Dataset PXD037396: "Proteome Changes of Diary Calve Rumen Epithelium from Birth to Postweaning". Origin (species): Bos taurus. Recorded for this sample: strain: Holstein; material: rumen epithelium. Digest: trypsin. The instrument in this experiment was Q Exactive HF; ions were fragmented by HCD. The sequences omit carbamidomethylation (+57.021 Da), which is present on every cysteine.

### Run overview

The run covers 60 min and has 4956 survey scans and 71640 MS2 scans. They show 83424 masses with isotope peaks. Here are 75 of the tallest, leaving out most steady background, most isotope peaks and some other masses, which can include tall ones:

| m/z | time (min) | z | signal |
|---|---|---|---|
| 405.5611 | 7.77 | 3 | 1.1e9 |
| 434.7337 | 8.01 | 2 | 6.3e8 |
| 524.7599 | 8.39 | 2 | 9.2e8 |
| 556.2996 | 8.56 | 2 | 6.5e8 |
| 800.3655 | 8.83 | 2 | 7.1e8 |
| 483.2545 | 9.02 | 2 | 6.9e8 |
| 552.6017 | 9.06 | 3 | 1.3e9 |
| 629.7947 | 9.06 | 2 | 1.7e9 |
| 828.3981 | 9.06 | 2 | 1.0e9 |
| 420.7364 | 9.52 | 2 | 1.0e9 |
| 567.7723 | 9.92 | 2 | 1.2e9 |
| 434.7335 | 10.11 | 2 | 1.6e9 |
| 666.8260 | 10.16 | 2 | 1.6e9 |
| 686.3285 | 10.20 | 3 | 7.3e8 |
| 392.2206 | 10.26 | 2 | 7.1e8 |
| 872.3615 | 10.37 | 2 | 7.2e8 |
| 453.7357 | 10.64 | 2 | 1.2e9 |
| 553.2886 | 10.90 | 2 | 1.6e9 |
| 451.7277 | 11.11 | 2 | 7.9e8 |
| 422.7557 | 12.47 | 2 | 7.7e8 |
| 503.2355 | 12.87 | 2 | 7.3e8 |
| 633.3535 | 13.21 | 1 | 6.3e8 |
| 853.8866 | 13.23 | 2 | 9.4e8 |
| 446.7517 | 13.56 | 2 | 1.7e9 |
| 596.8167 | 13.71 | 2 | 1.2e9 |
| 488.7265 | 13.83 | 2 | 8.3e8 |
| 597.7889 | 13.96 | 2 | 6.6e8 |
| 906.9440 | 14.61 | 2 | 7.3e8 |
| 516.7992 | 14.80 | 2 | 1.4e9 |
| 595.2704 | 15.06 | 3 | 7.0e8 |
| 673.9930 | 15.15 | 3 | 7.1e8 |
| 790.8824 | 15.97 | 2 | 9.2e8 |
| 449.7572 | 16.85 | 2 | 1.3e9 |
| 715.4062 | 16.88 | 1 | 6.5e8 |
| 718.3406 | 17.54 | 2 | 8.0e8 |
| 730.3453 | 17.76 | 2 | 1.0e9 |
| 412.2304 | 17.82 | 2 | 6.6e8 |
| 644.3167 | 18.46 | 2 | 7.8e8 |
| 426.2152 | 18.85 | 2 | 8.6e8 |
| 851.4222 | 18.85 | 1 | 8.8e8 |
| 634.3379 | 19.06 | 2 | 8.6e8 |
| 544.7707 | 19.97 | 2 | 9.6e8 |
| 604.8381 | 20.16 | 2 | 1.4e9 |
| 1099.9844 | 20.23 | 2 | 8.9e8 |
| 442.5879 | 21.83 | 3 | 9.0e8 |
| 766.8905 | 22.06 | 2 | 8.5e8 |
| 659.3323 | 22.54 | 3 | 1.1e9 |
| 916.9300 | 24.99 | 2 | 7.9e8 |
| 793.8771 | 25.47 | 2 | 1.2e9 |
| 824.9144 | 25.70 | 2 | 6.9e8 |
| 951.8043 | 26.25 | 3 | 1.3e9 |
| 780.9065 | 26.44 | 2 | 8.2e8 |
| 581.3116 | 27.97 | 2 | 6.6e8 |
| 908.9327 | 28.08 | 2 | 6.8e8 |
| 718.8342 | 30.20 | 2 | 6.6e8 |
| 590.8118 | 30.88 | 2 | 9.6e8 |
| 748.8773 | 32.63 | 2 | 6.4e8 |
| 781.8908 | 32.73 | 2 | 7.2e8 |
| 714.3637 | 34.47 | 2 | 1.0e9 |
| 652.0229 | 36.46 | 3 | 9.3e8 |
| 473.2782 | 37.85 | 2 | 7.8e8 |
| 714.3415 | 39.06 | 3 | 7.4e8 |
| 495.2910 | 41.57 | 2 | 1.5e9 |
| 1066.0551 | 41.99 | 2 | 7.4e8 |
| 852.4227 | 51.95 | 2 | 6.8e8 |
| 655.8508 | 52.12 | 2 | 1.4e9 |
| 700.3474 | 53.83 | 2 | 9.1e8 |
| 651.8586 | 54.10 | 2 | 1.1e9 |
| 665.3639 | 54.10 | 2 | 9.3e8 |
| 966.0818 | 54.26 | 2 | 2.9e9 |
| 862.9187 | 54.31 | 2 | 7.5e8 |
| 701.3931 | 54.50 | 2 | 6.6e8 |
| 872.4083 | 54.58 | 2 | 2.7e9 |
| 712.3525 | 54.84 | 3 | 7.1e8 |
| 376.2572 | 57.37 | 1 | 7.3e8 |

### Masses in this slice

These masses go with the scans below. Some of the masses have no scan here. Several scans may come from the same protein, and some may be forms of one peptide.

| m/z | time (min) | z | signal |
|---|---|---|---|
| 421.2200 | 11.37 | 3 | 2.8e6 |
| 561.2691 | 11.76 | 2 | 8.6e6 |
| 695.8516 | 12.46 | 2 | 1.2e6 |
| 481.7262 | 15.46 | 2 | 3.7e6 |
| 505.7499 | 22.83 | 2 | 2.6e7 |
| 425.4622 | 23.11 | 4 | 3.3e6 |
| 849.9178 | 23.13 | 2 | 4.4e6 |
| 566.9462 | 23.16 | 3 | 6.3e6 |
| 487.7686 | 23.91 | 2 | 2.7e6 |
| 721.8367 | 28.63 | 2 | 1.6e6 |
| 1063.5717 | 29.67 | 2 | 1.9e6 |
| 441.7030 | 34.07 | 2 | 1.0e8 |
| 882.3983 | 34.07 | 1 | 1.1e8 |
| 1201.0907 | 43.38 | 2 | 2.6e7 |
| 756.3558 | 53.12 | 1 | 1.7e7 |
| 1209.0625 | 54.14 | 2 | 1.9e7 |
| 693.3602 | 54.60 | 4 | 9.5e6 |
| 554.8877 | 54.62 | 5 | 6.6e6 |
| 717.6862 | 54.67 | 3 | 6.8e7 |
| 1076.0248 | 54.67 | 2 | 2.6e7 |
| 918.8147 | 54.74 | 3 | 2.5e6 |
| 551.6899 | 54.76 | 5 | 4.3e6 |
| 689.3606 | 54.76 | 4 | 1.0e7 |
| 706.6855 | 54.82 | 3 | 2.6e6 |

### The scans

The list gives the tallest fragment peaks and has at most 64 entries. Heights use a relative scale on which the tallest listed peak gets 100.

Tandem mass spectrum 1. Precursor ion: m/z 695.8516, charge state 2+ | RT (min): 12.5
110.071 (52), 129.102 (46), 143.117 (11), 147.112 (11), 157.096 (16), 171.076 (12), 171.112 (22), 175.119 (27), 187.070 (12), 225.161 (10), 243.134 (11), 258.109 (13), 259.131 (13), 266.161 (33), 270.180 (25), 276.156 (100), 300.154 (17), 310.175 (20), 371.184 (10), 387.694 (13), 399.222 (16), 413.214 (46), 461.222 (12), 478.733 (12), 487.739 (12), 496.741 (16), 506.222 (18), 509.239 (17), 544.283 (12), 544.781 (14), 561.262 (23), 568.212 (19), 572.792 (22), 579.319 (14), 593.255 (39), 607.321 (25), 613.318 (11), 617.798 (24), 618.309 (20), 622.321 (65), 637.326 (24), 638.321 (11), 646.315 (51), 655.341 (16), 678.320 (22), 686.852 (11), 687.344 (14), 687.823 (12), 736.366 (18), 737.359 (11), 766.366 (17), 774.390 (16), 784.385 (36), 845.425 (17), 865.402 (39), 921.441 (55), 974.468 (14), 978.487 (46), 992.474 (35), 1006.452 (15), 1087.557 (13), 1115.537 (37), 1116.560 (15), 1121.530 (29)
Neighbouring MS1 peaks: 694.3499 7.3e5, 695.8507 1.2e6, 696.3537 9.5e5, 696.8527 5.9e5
Ranked matches:
- VGLEAHEEIHKE: 99%
From: Protein S100-A8 (S100A8, P28782)
Interpreted peaks:
110.071 52 imm. H
129.102 46 a2
143.117 11 internal GL-CO
147.112 11 ?
157.096 16 b2
171.076 12 ?
171.112 22 internal GL
175.119 27 ?
187.070 12 ?
225.161 10 ?
243.134 11 internal LE
258.109 13 ?
259.131 13 y2-NH3
266.161 33 internal HK
270.180 25 b3
276.156 100 y2
300.154 17 internal GLE
310.175 20 ?
371.184 10 ?
387.694 13 ?
399.222 16 b4
413.214 46 y3
461.222 12 y7 2+
478.733 12 ?
487.739 12 y8-H2O 2+
496.741 16 y8 2+
506.222 18 ?
509.239 17 ?
544.283 12 ?
544.781 14 ?
561.262 23 y9 2+
568.212 19 ?
572.792 22 ?
579.319 14 a6
593.255 39 ?
607.321 25 b6
613.318 11 b11-H2O 2+
617.798 24 y10 2+
618.309 20 ?
622.321 65 b11 2+
637.326 24 y5-H2O
638.321 11 y5-NH3
646.315 51 y11 2+
655.341 16 y5
678.320 22 ?
686.852 11 precursor-H2O 2+
687.344 14 precursor-NH3 2+
687.823 12 ?
736.366 18 b7
737.359 11 ?
766.366 17 y6-H2O
774.390 16 ?
784.385 36 y6
845.425 17 ?
865.402 39 b8
921.441 55 y7
974.468 14 y8-H2O
978.487 46 b9
992.474 35 y8
1006.452 15 ?
1087.557 13 a10
1115.537 37 b10
1116.560 15 ?
1121.530 29 y9

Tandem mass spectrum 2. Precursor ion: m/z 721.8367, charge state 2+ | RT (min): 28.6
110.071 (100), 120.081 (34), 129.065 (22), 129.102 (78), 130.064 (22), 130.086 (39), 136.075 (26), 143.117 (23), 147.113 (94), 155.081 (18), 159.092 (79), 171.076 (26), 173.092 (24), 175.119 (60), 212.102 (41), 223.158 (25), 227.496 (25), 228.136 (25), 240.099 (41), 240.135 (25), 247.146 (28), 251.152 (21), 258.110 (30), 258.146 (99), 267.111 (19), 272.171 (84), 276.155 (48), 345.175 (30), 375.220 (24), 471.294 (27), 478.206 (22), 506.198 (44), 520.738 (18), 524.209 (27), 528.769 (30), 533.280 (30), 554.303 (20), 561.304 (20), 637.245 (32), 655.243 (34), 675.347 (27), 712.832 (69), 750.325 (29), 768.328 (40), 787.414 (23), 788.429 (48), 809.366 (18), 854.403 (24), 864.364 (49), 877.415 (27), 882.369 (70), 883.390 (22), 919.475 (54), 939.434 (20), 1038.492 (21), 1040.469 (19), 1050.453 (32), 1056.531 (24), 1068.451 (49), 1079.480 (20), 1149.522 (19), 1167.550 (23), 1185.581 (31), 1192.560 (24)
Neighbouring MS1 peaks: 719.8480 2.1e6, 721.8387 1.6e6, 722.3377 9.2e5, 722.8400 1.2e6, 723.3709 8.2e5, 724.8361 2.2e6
Ranked matches:
- EQEHMINWVEK: 99%
From: ATP synthase peripheral stalk subunit b, mitochondrial (ATP5PB, P13619)
Interpreted peaks:
110.071 100 imm. H
120.081 34 ?
129.065 22 ?
129.102 78 y1-H2O
130.064 22 ?
130.086 39 y1-NH3
136.075 26 ?
143.117 23 ?
147.113 94 y1
155.081 18 ?
159.092 79 imm. W
171.076 26 ?
173.092 24 ?
175.119 60 ?
212.102 41 ?
223.158 25 ?
227.496 25 ?
228.136 25 internal IN
240.099 41 b2-H2O
240.135 25 ?
247.146 28 ?
251.152 21 ?
258.110 30 b2
258.146 99 y2-H2O
267.111 19 internal EH
272.171 84 ?
276.155 48 y2
345.175 30 ?
375.220 24 y3
471.294 27 ?
478.206 22 ?
506.198 44 b4-H2O
520.738 18 ?
524.209 27 b4
528.769 30 y8 2+
533.280 30 ?
554.303 20 ?
561.304 20 y4
637.245 32 b5-H2O
655.243 34 b5
675.347 27 y5
712.832 69 precursor-H2O 2+
750.325 29 b6-H2O
768.328 40 b6
787.414 23 ?
788.429 48 y6
809.366 18 ?
854.403 24 ?
864.364 49 b7-H2O
877.415 27 ?
882.369 70 b7
883.390 22 ?
919.475 54 y7
939.434 20 ?
1038.492 21 ?
1040.469 19 ?
1050.453 32 b8-H2O
1056.531 24 y8
1068.451 49 b8
1079.480 20 ?
1149.522 19 b9-H2O
1167.550 23 y9-H2O
1185.581 31 y9
1192.560 24 ?

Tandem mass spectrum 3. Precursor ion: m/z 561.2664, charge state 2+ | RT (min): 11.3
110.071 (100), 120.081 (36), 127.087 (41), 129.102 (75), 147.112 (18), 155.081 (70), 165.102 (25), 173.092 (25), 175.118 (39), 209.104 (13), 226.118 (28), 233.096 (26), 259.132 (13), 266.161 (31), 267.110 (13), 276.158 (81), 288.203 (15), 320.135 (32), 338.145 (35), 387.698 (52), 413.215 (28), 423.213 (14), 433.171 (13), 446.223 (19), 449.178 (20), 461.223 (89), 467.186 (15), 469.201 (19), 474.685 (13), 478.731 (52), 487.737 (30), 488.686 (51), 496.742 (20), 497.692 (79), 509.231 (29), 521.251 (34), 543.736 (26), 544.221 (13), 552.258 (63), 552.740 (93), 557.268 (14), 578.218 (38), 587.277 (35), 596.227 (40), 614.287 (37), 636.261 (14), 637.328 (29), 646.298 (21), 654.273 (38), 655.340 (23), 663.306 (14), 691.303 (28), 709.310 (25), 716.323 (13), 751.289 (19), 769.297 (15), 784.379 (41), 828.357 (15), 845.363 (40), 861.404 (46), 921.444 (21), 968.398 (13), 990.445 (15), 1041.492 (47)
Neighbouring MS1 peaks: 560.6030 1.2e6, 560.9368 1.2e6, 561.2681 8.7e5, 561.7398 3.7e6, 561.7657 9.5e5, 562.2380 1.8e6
Compared with scan 1, the neutral mass is about 269.17 Da lighter. Shared peaks include scan 1's y2, y3, y5, y6, y7, y7 2+ and y8 2+. Moved by the same mass, divided by the ion's charge: that scan's b6 to 338.145 (b3 here), b7 to 467.186 (b4 here), b8 to 596.227 (b5 here), b9 to 709.310 (b6 here), b11 2+ to 487.737 (b8 2+ here).
Ranked matches:
- EAHEEIHKE: 99%
From: Protein S100-A8 (S100A8, P28782)
Interpreted peaks:
110.071 100 imm. H
120.081 36 ?
127.087 41 ?
129.102 75 ?
147.112 18 ?
155.081 70 ?
165.102 25 ?
173.092 25 a2
175.118 39 ?
209.104 13 internal AH
226.118 28 ?
233.096 26 ?
259.132 13 y2-NH3
266.161 31 internal HK
267.110 13 internal HE
276.158 81 y2
288.203 15 ?
320.135 32 b3-H2O
338.145 35 b3
387.698 52 ?
413.215 28 y3
423.213 14 ?
433.171 13 ?
446.223 19 ?
449.178 20 b4-H2O
461.223 89 y7 2+
467.186 15 b4
469.201 19 ?
474.685 13 ?
478.731 52 b8-H2O 2+
487.737 30 b8 2+
488.686 51 ?
496.742 20 y8 2+
497.692 79 ?
509.231 29 internal HEEI
521.251 34 ?
543.736 26 ?
544.221 13 ?
552.258 63 precursor-H2O 2+
552.740 93 ?
557.268 14 ?
578.218 38 b5-H2O
587.277 35 ?
596.227 40 b5
614.287 37 ?
636.261 14 ?
637.328 29 y5-H2O
646.298 21 ?
654.273 38 ?
655.340 23 y5
663.306 14 ?
691.303 28 b6-H2O
709.310 25 b6
716.323 13 ?
751.289 19 ?
769.297 15 ?
784.379 41 y6
828.357 15 b7-H2O
845.363 40 ?
861.404 46 ?
921.444 21 y7
968.398 13 ?
990.445 15 ?
1041.492 47 ?

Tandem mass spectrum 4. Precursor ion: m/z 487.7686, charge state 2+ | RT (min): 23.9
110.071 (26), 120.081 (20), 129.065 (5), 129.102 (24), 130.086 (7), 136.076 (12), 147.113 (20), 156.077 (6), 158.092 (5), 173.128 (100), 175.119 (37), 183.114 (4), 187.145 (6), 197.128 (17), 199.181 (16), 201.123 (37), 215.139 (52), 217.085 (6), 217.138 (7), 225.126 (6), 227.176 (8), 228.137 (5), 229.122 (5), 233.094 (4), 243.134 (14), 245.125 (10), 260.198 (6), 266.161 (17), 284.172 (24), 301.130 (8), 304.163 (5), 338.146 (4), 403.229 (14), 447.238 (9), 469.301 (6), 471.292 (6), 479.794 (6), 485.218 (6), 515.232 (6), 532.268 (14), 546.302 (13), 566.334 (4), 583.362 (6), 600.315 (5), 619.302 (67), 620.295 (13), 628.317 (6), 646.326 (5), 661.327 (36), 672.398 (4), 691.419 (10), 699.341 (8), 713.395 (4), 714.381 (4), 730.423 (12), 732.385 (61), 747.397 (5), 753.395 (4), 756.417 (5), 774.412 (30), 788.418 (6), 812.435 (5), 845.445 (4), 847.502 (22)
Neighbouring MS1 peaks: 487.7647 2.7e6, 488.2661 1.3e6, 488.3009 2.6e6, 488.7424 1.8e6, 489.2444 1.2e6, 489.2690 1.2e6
Ranked matches:
- SLIDVYHK: 99%
From: Protein S100-A8 (S100A8, P28782)
Interpreted peaks:
110.071 26 imm. H
120.081 20 ?
129.065 5 ?
129.102 24 y1-H2O
130.086 7 y1-NH3
136.076 12 imm. Y
147.113 20 y1
156.077 6 ?
158.092 5 ?
173.128 100 a2
175.119 37 ?
183.114 4 b2-H2O
187.145 6 ?
197.128 17 ?
199.181 16 ?
201.123 37 b2
215.139 52 ?
217.085 6 ?
217.138 7 ?
225.126 6 ?
227.176 8 ?
228.137 5 ?
229.122 5 ?
233.094 4 ?
243.134 14 ?
245.125 10 ?
260.198 6 ?
266.161 17 y2-H2O
284.172 24 y2
301.130 8 ?
304.163 5 ?
338.146 4 ?
403.229 14 ?
447.238 9 y3
469.301 6 ?
471.292 6 ?
479.794 6 ?
485.218 6 ?
515.232 6 ?
532.268 14 ?
546.302 13 y4
566.334 4 ?
583.362 6 ?
600.315 5 ?
619.302 67 ?
620.295 13 ?
628.317 6 ?
646.326 5 ?
661.327 36 y5
672.398 4 ?
691.419 10 ?
699.341 8 ?
713.395 4 ?
714.381 4 ?
730.423 12 ?
732.385 61 ?
747.397 5 ?
753.395 4 ?
756.417 5 ?
774.412 30 y6
788.418 6 ?
812.435 5 ?
845.445 4 ?
847.502 22 ?

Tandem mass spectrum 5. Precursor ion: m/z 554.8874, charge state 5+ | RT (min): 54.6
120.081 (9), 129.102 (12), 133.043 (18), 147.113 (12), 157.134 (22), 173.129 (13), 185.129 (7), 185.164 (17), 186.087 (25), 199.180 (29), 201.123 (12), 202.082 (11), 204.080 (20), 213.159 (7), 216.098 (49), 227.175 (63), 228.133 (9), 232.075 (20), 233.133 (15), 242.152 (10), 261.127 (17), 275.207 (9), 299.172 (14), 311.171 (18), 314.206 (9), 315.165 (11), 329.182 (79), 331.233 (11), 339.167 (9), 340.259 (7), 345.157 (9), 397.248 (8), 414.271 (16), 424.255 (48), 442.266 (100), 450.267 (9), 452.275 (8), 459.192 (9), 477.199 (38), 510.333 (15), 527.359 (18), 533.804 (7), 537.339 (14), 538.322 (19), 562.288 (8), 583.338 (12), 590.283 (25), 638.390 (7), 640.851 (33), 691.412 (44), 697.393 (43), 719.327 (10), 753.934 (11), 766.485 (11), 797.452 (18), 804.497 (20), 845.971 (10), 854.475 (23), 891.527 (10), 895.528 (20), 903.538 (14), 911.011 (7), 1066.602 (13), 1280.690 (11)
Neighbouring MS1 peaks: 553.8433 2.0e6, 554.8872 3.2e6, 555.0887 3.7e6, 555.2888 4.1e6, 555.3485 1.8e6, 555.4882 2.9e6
Ranked matches:
- M[Oxidation]LTDLECAINSLIDVYHKYSLKK: 99%
From: Protein S100-A8 (S100A8, P28782)
Interpreted peaks:
120.081 9 ?
129.102 12 y1-H2O
133.043 18 imm. C(cam)
147.113 12 y1
157.134 22 ?
173.129 13 ?
185.129 7 ?
185.164 17 ?
186.087 25 ?
199.180 29 ?
201.123 12 ?
202.082 11 ?
204.080 20 ?
213.159 7 ?
216.098 49 ?
227.175 63 ?
228.133 9 ?
232.075 20 ?
233.133 15 a2
242.152 10 ?
261.127 17 b2
275.207 9 y2
299.172 14 internal AIN
311.171 18 ?
314.206 9 internal SLI
315.165 11 internal INS
329.182 79 ?
331.233 11 ?
339.167 9 ?
340.259 7 ?
345.157 9 internal CAI
397.248 8 ?
414.271 16 ?
424.255 48 ?
442.266 100 ?
450.267 9 ?
452.275 8 y7 2+
459.192 9 b4-H2O
477.199 38 b4
510.333 15 ?
527.359 18 ?
533.804 7 y8 2+
537.339 14 ?
538.322 19 ?
562.288 8 a5
583.338 12 y9 2+
590.283 25 b5
638.390 7 y5
640.851 33 y10 2+
691.412 44 ?
697.393 43 y11 2+
719.327 10 b6
753.934 11 y12 2+
766.485 11 y6
797.452 18 y13 2+
804.497 20 ?
845.971 10 ?
854.475 23 y14 2+
891.527 10 ?
895.528 20 ?
903.538 14 y7
911.011 7 y15 2+
1066.602 13 y8
1280.690 11 y10

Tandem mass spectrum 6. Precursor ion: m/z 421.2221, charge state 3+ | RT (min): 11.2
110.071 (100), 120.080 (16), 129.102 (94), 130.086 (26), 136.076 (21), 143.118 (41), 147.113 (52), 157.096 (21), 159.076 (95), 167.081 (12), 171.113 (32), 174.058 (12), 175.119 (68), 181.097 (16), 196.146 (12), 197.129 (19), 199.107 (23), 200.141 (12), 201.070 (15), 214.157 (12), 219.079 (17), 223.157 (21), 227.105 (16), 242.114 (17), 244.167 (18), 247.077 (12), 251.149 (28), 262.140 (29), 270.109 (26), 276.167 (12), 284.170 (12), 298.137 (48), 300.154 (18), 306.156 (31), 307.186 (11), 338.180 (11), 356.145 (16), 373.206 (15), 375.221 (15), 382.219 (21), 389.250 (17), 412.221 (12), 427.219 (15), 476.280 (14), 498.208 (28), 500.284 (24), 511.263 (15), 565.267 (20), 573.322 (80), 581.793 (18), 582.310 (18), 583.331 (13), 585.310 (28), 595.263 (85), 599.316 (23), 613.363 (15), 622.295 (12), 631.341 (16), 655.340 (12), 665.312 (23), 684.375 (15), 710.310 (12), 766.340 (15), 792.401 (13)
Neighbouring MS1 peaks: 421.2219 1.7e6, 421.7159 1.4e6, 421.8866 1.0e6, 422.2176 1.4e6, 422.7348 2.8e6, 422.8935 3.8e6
Relative to scan 1, this peptide measures about 129.04 Da lighter. Shared peaks include scan 1's b2. Shifted by that mass, divided by the ion's charge: scan 1's y2 to 147.113 (y1 here), y3 to 284.170 (y2 here), y6 to 655.340 (y5 here), y7 to 792.401 (y6 here), y11 2+ to 581.793 (y10 2+ here).
Ranked matches:
- VGLEAHEEIHK: 99%
From: Protein S100-A8 (S100A8, P28782)
Interpreted peaks:
110.071 100 imm. H
120.080 16 ?
129.102 94 a2
130.086 26 y1-NH3
136.076 21 ?
143.118 41 ?
147.113 52 y1
157.096 21 b2
159.076 95 ?
167.081 12 ?
171.113 32 ?
174.058 12 ?
175.119 68 ?
181.097 16 ?
196.146 12 ?
197.129 19 ?
199.107 23 ?
200.141 12 ?
201.070 15 ?
214.157 12 ?
219.079 17 ?
223.157 21 ?
227.105 16 ?
242.114 17 ?
244.167 18 ?
247.077 12 ?
251.149 28 ?
262.140 29 ?
270.109 26 ?
276.167 12 ?
284.170 12 y2
298.137 48 ?
300.154 18 internal GLE
306.156 31 ?
307.186 11 ?
338.180 11 ?
356.145 16 ?
373.206 15 ?
375.221 15 ?
382.219 21 ?
389.250 17 ?
412.221 12 ?
427.219 15 ?
476.280 14 ?
498.208 28 ?
500.284 24 ?
511.263 15 ?
565.267 20 ?
573.322 80 ?
581.793 18 y10 2+
582.310 18 ?
583.331 13 ?
585.310 28 ?
595.263 85 ?
599.316 23 ?
613.363 15 ?
622.295 12 ?
631.341 16 ?
655.340 12 y5
665.312 23 ?
684.375 15 ?
710.310 12 ?
766.340 15 ?
792.401 13 y6

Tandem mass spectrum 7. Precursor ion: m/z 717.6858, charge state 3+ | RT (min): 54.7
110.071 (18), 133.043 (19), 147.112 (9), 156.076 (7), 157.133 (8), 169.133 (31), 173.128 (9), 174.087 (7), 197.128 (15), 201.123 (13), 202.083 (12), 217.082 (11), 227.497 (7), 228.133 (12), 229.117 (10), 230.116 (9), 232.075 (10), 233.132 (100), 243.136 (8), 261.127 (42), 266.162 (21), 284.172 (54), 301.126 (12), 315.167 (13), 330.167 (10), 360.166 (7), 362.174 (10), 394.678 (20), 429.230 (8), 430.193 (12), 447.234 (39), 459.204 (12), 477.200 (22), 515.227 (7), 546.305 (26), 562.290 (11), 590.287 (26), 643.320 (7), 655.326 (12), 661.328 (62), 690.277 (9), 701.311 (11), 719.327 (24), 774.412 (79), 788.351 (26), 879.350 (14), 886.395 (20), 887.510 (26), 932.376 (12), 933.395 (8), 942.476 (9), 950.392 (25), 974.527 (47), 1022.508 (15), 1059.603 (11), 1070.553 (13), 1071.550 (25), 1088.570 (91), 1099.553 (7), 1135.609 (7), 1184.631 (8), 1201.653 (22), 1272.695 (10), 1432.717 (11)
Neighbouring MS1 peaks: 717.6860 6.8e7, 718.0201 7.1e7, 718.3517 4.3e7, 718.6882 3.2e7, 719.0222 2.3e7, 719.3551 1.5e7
Relative to scan 5, the neutral mass is about 619.37 Da lighter. The peaks in common include scan 5's b2, b4, b5, b6 and y1. Moved by the same mass: scan 5's y7 to 284.172 (y2 here), y8 to 447.234 (y3 here), y10 to 661.328 (y5 here).
Ranked matches:
- M[Oxidation]LTDLECAINSLIDVYHK: 99%
From: Protein S100-A8 (S100A8, P28782)
Interpreted peaks:
110.071 18 imm. H
133.043 19 imm. C(cam)
147.112 9 y1
156.076 7 ?
157.133 8 ?
169.133 31 ?
173.128 9 internal SL-CO
174.087 7 internal NS-CO
197.128 15 b2-CH4SO
201.123 13 internal SL
202.083 12 internal NS
217.082 11 internal TD
227.497 7 ?
228.133 12 internal IN
229.117 10 internal DL
230.116 9 ?
232.075 10 internal CA
233.132 100 a2
243.136 8 ?
261.127 42 b2
266.162 21 y2-H2O
284.172 54 y2
301.126 12 internal YH
315.167 13 internal INS
330.167 10 internal LTD
360.166 7 ?
362.174 10 b3
394.678 20 ?
429.230 8 internal SLID
430.193 12 ?
447.234 39 y3
459.204 12 internal TDLE
477.200 22 b4
515.227 7 internal DVYH
546.305 26 y4
562.290 11 a5
590.287 26 b5
643.320 7 y5-H2O
655.326 12 b6-CH4SO
661.328 62 y5
690.277 9 ?
701.311 11 b6-H2O
719.327 24 b6
774.412 79 y6
788.351 26 ?
879.350 14 b7
886.395 20 b8-CH4SO
887.510 26 ?
932.376 12 b8-H2O
933.395 8 ?
942.476 9 ?
950.392 25 b8
974.527 47 y8
1022.508 15 ?
1059.603 11 ?
1070.553 13 y9-H2O
1071.550 25 y9-NH3
1088.570 91 y9
1099.553 7 ?
1135.609 7 ?
1184.631 8 y10-NH3
1201.653 22 y10
1272.695 10 y11
1432.717 11 y12

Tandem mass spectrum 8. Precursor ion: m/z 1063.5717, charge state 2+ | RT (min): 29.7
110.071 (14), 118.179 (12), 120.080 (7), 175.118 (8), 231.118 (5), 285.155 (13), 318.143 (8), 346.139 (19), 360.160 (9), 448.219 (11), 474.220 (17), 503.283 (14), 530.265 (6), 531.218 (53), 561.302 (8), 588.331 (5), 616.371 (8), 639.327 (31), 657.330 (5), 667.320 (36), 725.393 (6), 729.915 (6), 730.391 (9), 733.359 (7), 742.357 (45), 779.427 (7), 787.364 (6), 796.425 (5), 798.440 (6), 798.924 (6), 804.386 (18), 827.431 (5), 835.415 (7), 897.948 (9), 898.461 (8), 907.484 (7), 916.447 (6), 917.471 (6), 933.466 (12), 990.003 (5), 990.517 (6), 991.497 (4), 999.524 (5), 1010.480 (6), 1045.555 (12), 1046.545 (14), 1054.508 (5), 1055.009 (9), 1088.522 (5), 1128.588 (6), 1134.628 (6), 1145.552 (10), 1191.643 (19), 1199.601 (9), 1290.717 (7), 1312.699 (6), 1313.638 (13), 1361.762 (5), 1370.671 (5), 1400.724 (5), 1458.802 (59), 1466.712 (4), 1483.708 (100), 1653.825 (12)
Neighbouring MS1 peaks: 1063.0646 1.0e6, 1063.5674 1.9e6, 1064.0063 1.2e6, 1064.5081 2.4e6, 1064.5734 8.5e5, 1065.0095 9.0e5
Ranked matches:
- MVELGHPAVGPIQAHQEALK with an M+1 precursor: 99%
From: Envoplakin (EVPL, E1B9N6)
Interpreted peaks:
110.071 14 imm. H
118.179 12 ?
120.080 7 ?
175.118 8 ?
231.118 5 b2
285.155 13 ?
318.143 8 ?
346.139 19 ?
360.160 9 b3
448.219 11 ?
474.220 17 ?
503.283 14 ?
530.265 6 b5
531.218 53 ?
561.302 8 ?
588.331 5 y5
616.371 8 ?
639.327 31 a6
657.330 5 ?
667.320 36 b6
725.393 6 y6
729.915 6 y14 2+
730.391 9 ?
733.359 7 ?
742.357 45 ?
779.427 7 ?
787.364 6 ?
796.425 5 y7
798.440 6 y15 2+
798.924 6 ?
804.386 18 ?
827.431 5 ?
835.415 7 b8
897.948 9 b17 2+
898.461 8 ?
907.484 7 ?
916.447 6 ?
917.471 6 ?
933.466 12 b18 2+
990.003 5 b19 2+
990.517 6 ?
991.497 4 b10
999.524 5 ?
1010.480 6 ?
1045.555 12 ?
1046.545 14 ?
1054.508 5 ?
1055.009 9 ?
1088.522 5 ?
1128.588 6 ?
1134.628 6 y10
1145.552 10 ?
1191.643 19 y11
1199.601 9 ?
1290.717 7 y12
1312.699 6 ?
1313.638 13 ?
1361.762 5 y13
1370.671 5 ?
1400.724 5 b14
1458.802 59 y14
1466.712 4 ?
1483.708 100 ?
1653.825 12 ?

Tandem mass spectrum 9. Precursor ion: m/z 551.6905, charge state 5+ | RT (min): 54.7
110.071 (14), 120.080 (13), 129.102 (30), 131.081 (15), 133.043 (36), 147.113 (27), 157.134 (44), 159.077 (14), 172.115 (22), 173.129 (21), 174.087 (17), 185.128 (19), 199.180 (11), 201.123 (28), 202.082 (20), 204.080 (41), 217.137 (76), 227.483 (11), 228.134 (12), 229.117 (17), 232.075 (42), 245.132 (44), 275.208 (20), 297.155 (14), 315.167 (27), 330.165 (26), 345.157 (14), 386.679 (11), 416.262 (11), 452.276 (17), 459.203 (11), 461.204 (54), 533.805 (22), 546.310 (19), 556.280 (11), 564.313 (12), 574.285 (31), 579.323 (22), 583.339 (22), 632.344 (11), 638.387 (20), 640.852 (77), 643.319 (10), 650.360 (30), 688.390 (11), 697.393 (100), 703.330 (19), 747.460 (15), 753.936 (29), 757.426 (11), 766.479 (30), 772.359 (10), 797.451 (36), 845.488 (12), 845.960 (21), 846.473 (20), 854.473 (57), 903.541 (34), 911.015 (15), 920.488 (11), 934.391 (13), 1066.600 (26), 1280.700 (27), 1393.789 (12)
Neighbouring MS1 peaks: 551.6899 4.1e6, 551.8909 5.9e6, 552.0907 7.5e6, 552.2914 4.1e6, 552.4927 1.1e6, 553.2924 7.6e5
Relative to scan 5, this peptide measures about 15.98 Da lighter. Shared peaks include scan 5's y9 2+, y10, y10 2+, y11 2+, y12 2+, y13 2+, y14 2+ and y15 2+. Moved by the same mass: that scan's b4 to 461.204, b5 to 574.285, b6 to 703.330.
Ranked matches:
- MLTDLECAINSLIDVYHKYSLKK: 99%
From: Protein S100-A8 (S100A8, P28782)
Interpreted peaks:
110.071 14 imm. H
120.080 13 ?
129.102 30 y1-H2O
131.081 15 ?
133.043 36 imm. C(cam)
147.113 27 y1
157.134 44 internal AI-CO
159.077 14 ?
172.115 22 ?
173.129 21 internal SL-CO
174.087 17 internal NS-CO
185.128 19 internal AI
199.180 11 ?
201.123 28 internal SL
202.082 20 internal NS
204.080 41 internal CA-CO
217.137 76 a2
227.483 11 ?
228.134 12 internal IN
229.117 17 internal DL
232.075 42 internal CA
245.132 44 b2
275.208 20 y2
297.155 14 internal INS-H2O
315.167 27 internal INS
330.165 26 internal LTD
345.157 14 internal CAI
386.679 11 ?
416.262 11 ?
452.276 17 y7 2+
459.203 11 internal CAIN
461.204 54 b4
533.805 22 y8 2+
546.310 19 ?
556.280 11 b5-H2O
564.313 12 ?
574.285 31 b5
579.323 22 ?
583.339 22 y9 2+
632.344 11 y10-NH3 2+
638.387 20 y5
640.852 77 y10 2+
643.319 10 ?
650.360 30 ?
688.390 11 y11-H2O 2+
697.393 100 y11 2+
703.330 19 b6
747.460 15 ?
753.936 29 y12 2+
757.426 11 ?
766.479 30 y6
772.359 10 ?
797.451 36 y13 2+
845.488 12 ?
845.960 21 y14-NH3 2+
846.473 20 ?
854.473 57 y14 2+
903.541 34 y7
911.015 15 y15 2+
920.488 11 ?
934.391 13 b8
1066.600 26 y8
1280.700 27 y10
1393.789 12 y11

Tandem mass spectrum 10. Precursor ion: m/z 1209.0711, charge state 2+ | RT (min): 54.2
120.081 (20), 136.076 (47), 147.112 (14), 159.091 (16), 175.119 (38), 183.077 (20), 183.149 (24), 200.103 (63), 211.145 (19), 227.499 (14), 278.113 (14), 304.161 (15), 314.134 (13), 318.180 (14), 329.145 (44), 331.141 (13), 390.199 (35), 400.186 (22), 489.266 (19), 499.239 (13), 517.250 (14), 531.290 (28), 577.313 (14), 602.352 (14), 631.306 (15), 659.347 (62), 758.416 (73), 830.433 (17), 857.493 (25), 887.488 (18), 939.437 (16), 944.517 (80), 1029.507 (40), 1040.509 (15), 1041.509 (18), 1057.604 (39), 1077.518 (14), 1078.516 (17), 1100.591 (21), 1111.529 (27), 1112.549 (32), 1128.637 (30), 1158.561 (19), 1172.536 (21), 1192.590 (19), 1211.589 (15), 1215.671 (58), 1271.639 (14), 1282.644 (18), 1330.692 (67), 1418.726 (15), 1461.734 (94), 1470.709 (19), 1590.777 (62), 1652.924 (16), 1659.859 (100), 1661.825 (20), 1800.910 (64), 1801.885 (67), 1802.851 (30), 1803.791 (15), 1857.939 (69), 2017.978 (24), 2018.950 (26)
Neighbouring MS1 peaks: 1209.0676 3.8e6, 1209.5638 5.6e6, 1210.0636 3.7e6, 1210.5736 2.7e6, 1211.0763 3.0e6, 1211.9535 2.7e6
Ranked matches:
- AQEACGPLEMDSALSVVQNLER: 99%
From: Talin 1 (TLN1, A0A3Q1MLQ7)
Interpreted peaks:
120.081 20 ?
136.076 47 ?
147.112 14 ?
159.091 16 ?
175.119 38 y1
183.077 20 b2-NH3
183.149 24 internal PL-CO
200.103 63 b2
211.145 19 internal PL
227.499 14 ?
278.113 14 ?
304.161 15 y2
314.134 13 ?
318.180 14 ?
329.145 44 b3
331.141 13 ?
390.199 35 ?
400.186 22 b4
489.266 19 ?
499.239 13 ?
517.250 14 ?
531.290 28 y4
577.313 14 ?
602.352 14 ?
631.306 15 ?
659.347 62 y5
758.416 73 y6
830.433 17 ?
857.493 25 ?
887.488 18 ?
939.437 16 ?
944.517 80 y8
1029.507 40 ?
1040.509 15 ?
1041.509 18 ?
1057.604 39 y9
1077.518 14 ?
1078.516 17 ?
1100.591 21 ?
1111.529 27 ?
1112.549 32 ?
1128.637 30 y10
1158.561 19 ?
1172.536 21 ?
1192.590 19 ?
1211.589 15 ?
1215.671 58 y11
1271.639 14 ?
1282.644 18 ?
1330.692 67 y12
1418.726 15 ?
1461.734 94 y13
1470.709 19 ?
1590.777 62 y14
1652.924 16 ?
1659.859 100 ?
1661.825 20 ?
1800.910 64 y16
1801.885 67 ?
1802.851 30 ?
1803.791 15 ?
1857.939 69 y17
2017.978 24 y18
2018.950 26 ?

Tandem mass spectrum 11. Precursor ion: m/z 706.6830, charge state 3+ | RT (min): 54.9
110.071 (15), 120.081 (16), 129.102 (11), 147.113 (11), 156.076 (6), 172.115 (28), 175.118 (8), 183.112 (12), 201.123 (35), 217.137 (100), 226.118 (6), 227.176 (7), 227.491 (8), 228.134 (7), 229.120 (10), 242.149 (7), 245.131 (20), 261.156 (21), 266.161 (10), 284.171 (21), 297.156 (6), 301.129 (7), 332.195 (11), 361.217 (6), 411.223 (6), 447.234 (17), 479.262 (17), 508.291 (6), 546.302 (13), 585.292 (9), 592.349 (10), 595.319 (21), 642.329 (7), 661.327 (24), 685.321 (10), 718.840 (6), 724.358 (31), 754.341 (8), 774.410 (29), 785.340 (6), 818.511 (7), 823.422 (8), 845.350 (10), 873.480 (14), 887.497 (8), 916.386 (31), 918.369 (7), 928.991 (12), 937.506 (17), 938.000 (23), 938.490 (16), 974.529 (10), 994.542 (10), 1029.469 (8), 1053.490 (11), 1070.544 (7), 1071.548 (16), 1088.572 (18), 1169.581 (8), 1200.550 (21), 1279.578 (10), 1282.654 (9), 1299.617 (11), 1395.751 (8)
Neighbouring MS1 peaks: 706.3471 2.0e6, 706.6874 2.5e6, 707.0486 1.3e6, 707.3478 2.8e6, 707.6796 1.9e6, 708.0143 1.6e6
Against scan 7, the neutral mass is about 33.01 Da lighter. Shared peaks include that scan's y1, y2, y3, y4, y5, y6 and y8.
Ranked matches:
- MLTDLECAIN[Ammonia-loss]SLIDVYHK: 55%
From: Protein S100-A8 (S100A8, P28782), if the peptide is right
Interpreted peaks:
110.071 15 imm. H
120.081 16 ?
129.102 11 y1-H2O
147.113 11 y1
156.076 6 ?
172.115 28 ?
175.118 8 ?
183.112 12 ?
201.123 35 ?
217.137 100 a2
226.118 6 ?
227.176 7 ?
227.491 8 ?
228.134 7 ?
229.120 10 ?
242.149 7 ?
245.131 20 b2
261.156 21 ?
266.161 10 y2-H2O
284.171 21 y2
297.156 6 ?
301.129 7 ?
332.195 11 ?
361.217 6 ?
411.223 6 internal IN[Ammonia-loss]SL
447.234 17 y3
479.262 17 ?
508.291 6 ?
546.302 13 y4
585.292 9 ?
592.349 10 ?
595.319 21 ?
642.329 7 ?
661.327 24 y5
685.321 10 b6-H2O
718.840 6 ?
724.358 31 ?
754.341 8 ?
774.410 29 y6
785.340 6 ?
818.511 7 ?
823.422 8 ?
845.350 10 b7-H2O
873.480 14 ?
887.497 8 y7
916.386 31 b8-H2O
918.369 7 ?
928.991 12 ?
937.506 17 ?
938.000 23 ?
938.490 16 ?
974.529 10 y8
994.542 10 ?
1029.469 8 b9-H2O
1053.490 11 ?
1070.544 7 ?
1071.548 16 y9
1088.572 18 ?
1169.581 8 ?
1200.550 21 ?
1279.578 10 ?
1282.654 9 ?
1299.617 11 ?
1395.751 8 ?

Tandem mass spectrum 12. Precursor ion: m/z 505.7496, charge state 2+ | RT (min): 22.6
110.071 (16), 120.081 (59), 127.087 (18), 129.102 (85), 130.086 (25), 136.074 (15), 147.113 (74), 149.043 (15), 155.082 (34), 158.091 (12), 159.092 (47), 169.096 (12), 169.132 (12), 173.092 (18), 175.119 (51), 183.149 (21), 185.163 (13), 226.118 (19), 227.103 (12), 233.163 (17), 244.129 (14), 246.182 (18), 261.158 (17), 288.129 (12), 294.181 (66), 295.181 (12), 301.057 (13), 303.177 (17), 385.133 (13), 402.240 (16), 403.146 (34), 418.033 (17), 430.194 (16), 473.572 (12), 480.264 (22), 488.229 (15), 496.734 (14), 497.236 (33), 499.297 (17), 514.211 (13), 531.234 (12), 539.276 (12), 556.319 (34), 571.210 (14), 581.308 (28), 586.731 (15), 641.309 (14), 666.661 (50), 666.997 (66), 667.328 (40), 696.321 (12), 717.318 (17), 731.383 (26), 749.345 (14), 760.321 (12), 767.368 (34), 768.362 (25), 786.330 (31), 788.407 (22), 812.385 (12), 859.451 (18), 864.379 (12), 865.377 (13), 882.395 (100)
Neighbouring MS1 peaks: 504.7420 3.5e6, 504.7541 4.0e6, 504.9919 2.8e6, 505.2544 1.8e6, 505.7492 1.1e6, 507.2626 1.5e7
Ranked matches:
- KDADTWFK: 99%
From: Protein S100-A8 (S100A8, P28782)
Interpreted peaks:
110.071 16 ?
120.081 59 imm. F
127.087 18 ?
129.102 85 y1-H2O
130.086 25 y1-NH3
136.074 15 ?
147.113 74 y1
149.043 15 ?
155.082 34 ?
158.091 12 ?
159.092 47 imm. W
169.096 12 ?
169.132 12 ?
173.092 18 ?
175.119 51 ?
183.149 21 ?
185.163 13 ?
226.118 19 b2-H2O
227.103 12 b2-NH3
233.163 17 ?
244.129 14 b2
246.182 18 ?
261.158 17 ?
288.129 12 ?
294.181 66 y2
295.181 12 ?
301.057 13 ?
303.177 17 ?
385.133 13 ?
402.240 16 ?
403.146 34 internal DADT
418.033 17 ?
430.194 16 b4
473.572 12 ?
480.264 22 y3
488.229 15 ?
496.734 14 ?
497.236 33 precursor-NH3 2+
499.297 17 ?
514.211 13 b5-NH3
531.234 12 b5
539.276 12 ?
556.319 34 ?
571.210 14 ?
581.308 28 y4
586.731 15 ?
641.309 14 ?
666.661 50 ?
666.997 66 ?
667.328 40 ?
696.321 12 ?
717.318 17 b6
731.383 26 ?
749.345 14 ?
760.321 12 ?
767.368 34 y6
768.362 25 ?
786.330 31 ?
788.407 22 ?
812.385 12 ?
859.451 18 ?
864.379 12 b7
865.377 13 y7-NH3
882.395 100 y7

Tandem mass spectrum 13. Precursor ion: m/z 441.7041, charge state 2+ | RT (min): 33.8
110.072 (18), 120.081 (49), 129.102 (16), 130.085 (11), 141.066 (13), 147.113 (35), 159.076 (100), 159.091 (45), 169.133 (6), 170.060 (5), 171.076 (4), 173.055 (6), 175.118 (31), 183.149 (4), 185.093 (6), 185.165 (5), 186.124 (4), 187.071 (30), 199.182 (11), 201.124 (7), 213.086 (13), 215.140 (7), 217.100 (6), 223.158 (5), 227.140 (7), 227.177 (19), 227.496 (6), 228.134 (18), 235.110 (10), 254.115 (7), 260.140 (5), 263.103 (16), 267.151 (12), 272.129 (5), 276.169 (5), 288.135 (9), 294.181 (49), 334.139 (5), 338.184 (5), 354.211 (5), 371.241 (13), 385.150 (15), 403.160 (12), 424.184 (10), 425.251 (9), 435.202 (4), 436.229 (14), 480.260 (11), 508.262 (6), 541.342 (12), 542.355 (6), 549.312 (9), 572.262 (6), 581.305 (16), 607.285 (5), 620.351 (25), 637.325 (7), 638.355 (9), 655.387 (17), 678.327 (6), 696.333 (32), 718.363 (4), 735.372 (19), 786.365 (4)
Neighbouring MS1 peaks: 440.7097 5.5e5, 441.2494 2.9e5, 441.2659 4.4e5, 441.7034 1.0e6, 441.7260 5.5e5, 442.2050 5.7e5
Compared with scan 12, this peptide measures about 128.09 Da lighter. Recurring here: scan 12's y1, y2, y3 and y4.
Ranked matches:
- DADTWFK: 99%
From: Protein S100-A8 (S100A8, P28782)
Interpreted peaks:
110.072 18 ?
120.081 49 imm. F
129.102 16 y1-H2O
130.085 11 y1-NH3
141.066 13 ?
147.113 35 y1
159.076 100 a2
159.091 45 imm. W
169.133 6 ?
170.060 5 ?
171.076 4 ?
173.055 6 ?
175.118 31 ?
183.149 4 ?
185.093 6 ?
185.165 5 ?
186.124 4 ?
187.071 30 b2
199.182 11 ?
201.124 7 ?
213.086 13 ?
215.140 7 ?
217.100 6 ?
223.158 5 ?
227.140 7 ?
227.177 19 ?
227.496 6 ?
228.134 18 ?
235.110 10 ?
254.115 7 ?
260.140 5 internal TW-CO
263.103 16 ?
267.151 12 ?
272.129 5 ?
276.169 5 y2-H2O
288.135 9 internal TW
294.181 49 y2
334.139 5 ?
338.184 5 ?
354.211 5 ?
371.241 13 ?
385.150 15 internal DTW-H2O
403.160 12 internal DTW
424.184 10 ?
425.251 9 ?
435.202 4 internal TWF
436.229 14 ?
480.260 11 y3
508.262 6 ?
541.342 12 ?
542.355 6 ?
549.312 9 ?
572.262 6 ?
581.305 16 y4
607.285 5 ?
620.351 25 ?
637.325 7 ?
638.355 9 ?
655.387 17 ?
678.327 6 y5-H2O
696.333 32 y5
718.363 4 ?
735.372 19 ?
786.365 4 ?

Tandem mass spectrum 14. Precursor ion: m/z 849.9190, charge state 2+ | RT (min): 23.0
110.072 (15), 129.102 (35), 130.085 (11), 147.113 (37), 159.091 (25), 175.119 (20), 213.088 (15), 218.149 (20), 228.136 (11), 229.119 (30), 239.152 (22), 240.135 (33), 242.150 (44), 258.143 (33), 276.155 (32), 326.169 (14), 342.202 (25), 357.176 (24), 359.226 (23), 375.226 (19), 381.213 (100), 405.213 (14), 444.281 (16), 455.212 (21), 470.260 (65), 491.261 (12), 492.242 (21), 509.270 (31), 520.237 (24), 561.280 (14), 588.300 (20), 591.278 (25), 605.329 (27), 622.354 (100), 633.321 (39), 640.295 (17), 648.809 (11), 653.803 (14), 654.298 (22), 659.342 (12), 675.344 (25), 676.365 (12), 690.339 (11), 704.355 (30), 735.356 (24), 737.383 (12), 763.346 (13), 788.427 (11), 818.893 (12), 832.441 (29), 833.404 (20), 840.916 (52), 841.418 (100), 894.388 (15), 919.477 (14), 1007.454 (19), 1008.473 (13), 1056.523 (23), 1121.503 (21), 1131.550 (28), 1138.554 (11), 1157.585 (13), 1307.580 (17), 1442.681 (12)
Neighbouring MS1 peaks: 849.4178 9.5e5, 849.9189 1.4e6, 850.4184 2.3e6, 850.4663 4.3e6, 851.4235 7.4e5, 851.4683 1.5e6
Compared with scan 2, this peptide measures about 256.16 Da heavier. Recurring here: that scan's y1, y2, y3, y5, y6, y7 and y8. Moved by the same mass: that scan's b7 to 1138.554 (b9 here).
Ranked matches:
- QKEQEHMINWVEK: 99%
From: ATP synthase peripheral stalk subunit b, mitochondrial (ATP5PB, P13619)
Interpreted peaks:
110.072 15 imm. H
129.102 35 y1-H2O
130.085 11 y1-NH3
147.113 37 y1
159.091 25 imm. W
175.119 20 ?
213.088 15 ?
218.149 20 ?
228.136 11 ?
229.119 30 ?
239.152 22 b2-H2O
240.135 33 b2-NH3
242.150 44 ?
258.143 33 y2-H2O
276.155 32 y2
326.169 14 ?
342.202 25 ?
357.176 24 ?
359.226 23 ?
375.226 19 y3
381.213 100 ?
405.213 14 ?
444.281 16 ?
455.212 21 ?
470.260 65 ?
491.261 12 ?
492.242 21 ?
509.270 31 ?
520.237 24 ?
561.280 14 ?
588.300 20 ?
591.278 25 ?
605.329 27 ?
622.354 100 ?
633.321 39 ?
640.295 17 ?
648.809 11 y10-NH3 2+
653.803 14 b10-H2O 2+
654.298 22 b10-NH3 2+
659.342 12 ?
675.344 25 y5
676.365 12 ?
690.339 11 ?
704.355 30 ?
735.356 24 ?
737.383 12 ?
763.346 13 b6-NH3
788.427 11 y6
818.893 12 ?
832.441 29 ?
833.404 20 ?
840.916 52 precursor-H2O 2+
841.418 100 precursor-NH3 2+
894.388 15 b7-NH3
919.477 14 y7
1007.454 19 b8-NH3
1008.473 13 ?
1056.523 23 y8
1121.503 21 b9-NH3
1131.550 28 ?
1138.554 11 b9
1157.585 13 ?
1307.580 17 b10-NH3
1442.681 12 y11

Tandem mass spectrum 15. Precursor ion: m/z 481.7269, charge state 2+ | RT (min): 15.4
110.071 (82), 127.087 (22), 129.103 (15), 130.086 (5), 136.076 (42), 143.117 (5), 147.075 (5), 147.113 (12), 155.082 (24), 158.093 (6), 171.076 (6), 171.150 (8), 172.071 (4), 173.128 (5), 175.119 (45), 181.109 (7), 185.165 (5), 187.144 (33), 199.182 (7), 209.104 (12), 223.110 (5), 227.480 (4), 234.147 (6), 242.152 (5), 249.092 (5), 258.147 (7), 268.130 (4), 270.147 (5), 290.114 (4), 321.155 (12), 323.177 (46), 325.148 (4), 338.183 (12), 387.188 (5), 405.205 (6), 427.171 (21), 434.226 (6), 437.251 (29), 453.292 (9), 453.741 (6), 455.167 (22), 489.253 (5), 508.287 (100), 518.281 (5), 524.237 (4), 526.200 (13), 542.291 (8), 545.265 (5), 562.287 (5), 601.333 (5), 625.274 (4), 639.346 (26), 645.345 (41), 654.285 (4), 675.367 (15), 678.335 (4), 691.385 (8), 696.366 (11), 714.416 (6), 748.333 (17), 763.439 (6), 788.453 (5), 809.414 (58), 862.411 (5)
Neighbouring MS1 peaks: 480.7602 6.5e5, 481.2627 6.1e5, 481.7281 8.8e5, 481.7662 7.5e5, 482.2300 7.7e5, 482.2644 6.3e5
Ranked matches:
- GN[Ammonia-loss]YHAVYR: 60%
From: Protein S100-A8 (S100A8, P28782), if the peptide is right
Interpreted peaks:
110.071 82 imm. H
127.087 22 ?
129.103 15 ?
130.086 5 ?
136.076 42 imm. Y
143.117 5 ?
147.075 5 ?
147.113 12 ?
155.082 24 ?
158.093 6 y1-NH3
171.076 6 ?
171.150 8 ?
172.071 4 ?
173.128 5 ?
175.119 45 y1
181.109 7 internal HA-CO
185.165 5 ?
187.144 33 ?
199.182 7 ?
209.104 12 internal HA
223.110 5 ?
227.480 4 ?
234.147 6 ?
242.152 5 ?
249.092 5 ?
258.147 7 ?
268.130 4 ?
270.147 5 ?
290.114 4 a3
321.155 12 y2-NH3
323.177 46 y5 2+
325.148 4 ?
338.183 12 y2
387.188 5 ?
405.205 6 ?
427.171 21 a4
434.226 6 ?
437.251 29 y3
453.292 9 ?
453.741 6 ?
455.167 22 b4
489.253 5 ?
508.287 100 y4
518.281 5 ?
524.237 4 ?
526.200 13 b5
542.291 8 ?
545.265 5 ?
562.287 5 ?
601.333 5 ?
625.274 4 b6
639.346 26 ?
645.345 41 y5
654.285 4 ?
675.367 15 ?
678.335 4 ?
691.385 8 ?
696.366 11 ?
714.416 6 ?
748.333 17 ?
763.439 6 ?
788.453 5 ?
809.414 58 ?
862.411 5 ?

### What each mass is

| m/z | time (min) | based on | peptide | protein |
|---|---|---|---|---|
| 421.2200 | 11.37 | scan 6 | VGLEAHEEIHK | S100A8 |
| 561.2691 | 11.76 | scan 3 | EAHEEIHKE | S100A8 |
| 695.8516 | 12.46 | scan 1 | VGLEAHEEIHKE | S100A8 |
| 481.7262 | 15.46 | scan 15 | GN[Ammonia-loss]YHAVYR (uncertain) | S100A8, if the peptide is right |
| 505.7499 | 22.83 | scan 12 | KDADTWFK | S100A8 |
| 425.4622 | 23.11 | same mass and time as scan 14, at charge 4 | QKEQEHMINWVEK | ATP5PB |
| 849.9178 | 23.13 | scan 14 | QKEQEHMINWVEK | ATP5PB |
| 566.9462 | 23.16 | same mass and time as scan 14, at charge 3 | QKEQEHMINWVEK | ATP5PB |
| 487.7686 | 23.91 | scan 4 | SLIDVYHK | S100A8 |
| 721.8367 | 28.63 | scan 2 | EQEHMINWVEK | ATP5PB |
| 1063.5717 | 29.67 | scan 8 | MVELGHPAVGPIQAHQEALK with an M+1 precursor | EVPL |
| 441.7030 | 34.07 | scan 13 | DADTWFK | S100A8 |
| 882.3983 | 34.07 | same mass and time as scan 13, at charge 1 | DADTWFK | S100A8 |
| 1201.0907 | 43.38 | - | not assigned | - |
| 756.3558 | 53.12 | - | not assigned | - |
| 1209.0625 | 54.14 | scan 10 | AQEACGPLEMDSALSVVQNLER | TLN1 |
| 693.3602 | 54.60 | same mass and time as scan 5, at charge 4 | M[Oxidation]LTDLECAINSLIDVYHKYSLKK | S100A8 |
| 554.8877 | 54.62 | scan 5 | M[Oxidation]LTDLECAINSLIDVYHKYSLKK | S100A8 |
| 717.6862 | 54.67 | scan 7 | M[Oxidation]LTDLECAINSLIDVYHK | S100A8 |
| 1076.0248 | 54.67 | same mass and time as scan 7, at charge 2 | M[Oxidation]LTDLECAINSLIDVYHK | S100A8 |
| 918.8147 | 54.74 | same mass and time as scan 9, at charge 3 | MLTDLECAINSLIDVYHKYSLKK | S100A8 |
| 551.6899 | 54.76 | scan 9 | MLTDLECAINSLIDVYHKYSLKK | S100A8 |
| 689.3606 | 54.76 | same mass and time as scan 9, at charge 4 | MLTDLECAINSLIDVYHKYSLKK | S100A8 |
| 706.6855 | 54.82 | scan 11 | MLTDLECAIN[Ammonia-loss]SLIDVYHK (uncertain) | S100A8, if the peptide is right |

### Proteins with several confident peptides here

- Scans 1, 3, 4, 5, 6, 7, 9, 12 and 13: 8 peptides of Protein S100-A8 (S100A8, P28782). These scans cover residues 1-23, 49-56 and 78-89 of its 89 residues. Scans 11 and 15 may belong here too.
- Scans 2 and 14: 2 peptides of ATP synthase peripheral stalk subunit b, mitochondrial (ATP5PB, P13619). These scans cover residues 209-221 of its 256 residues.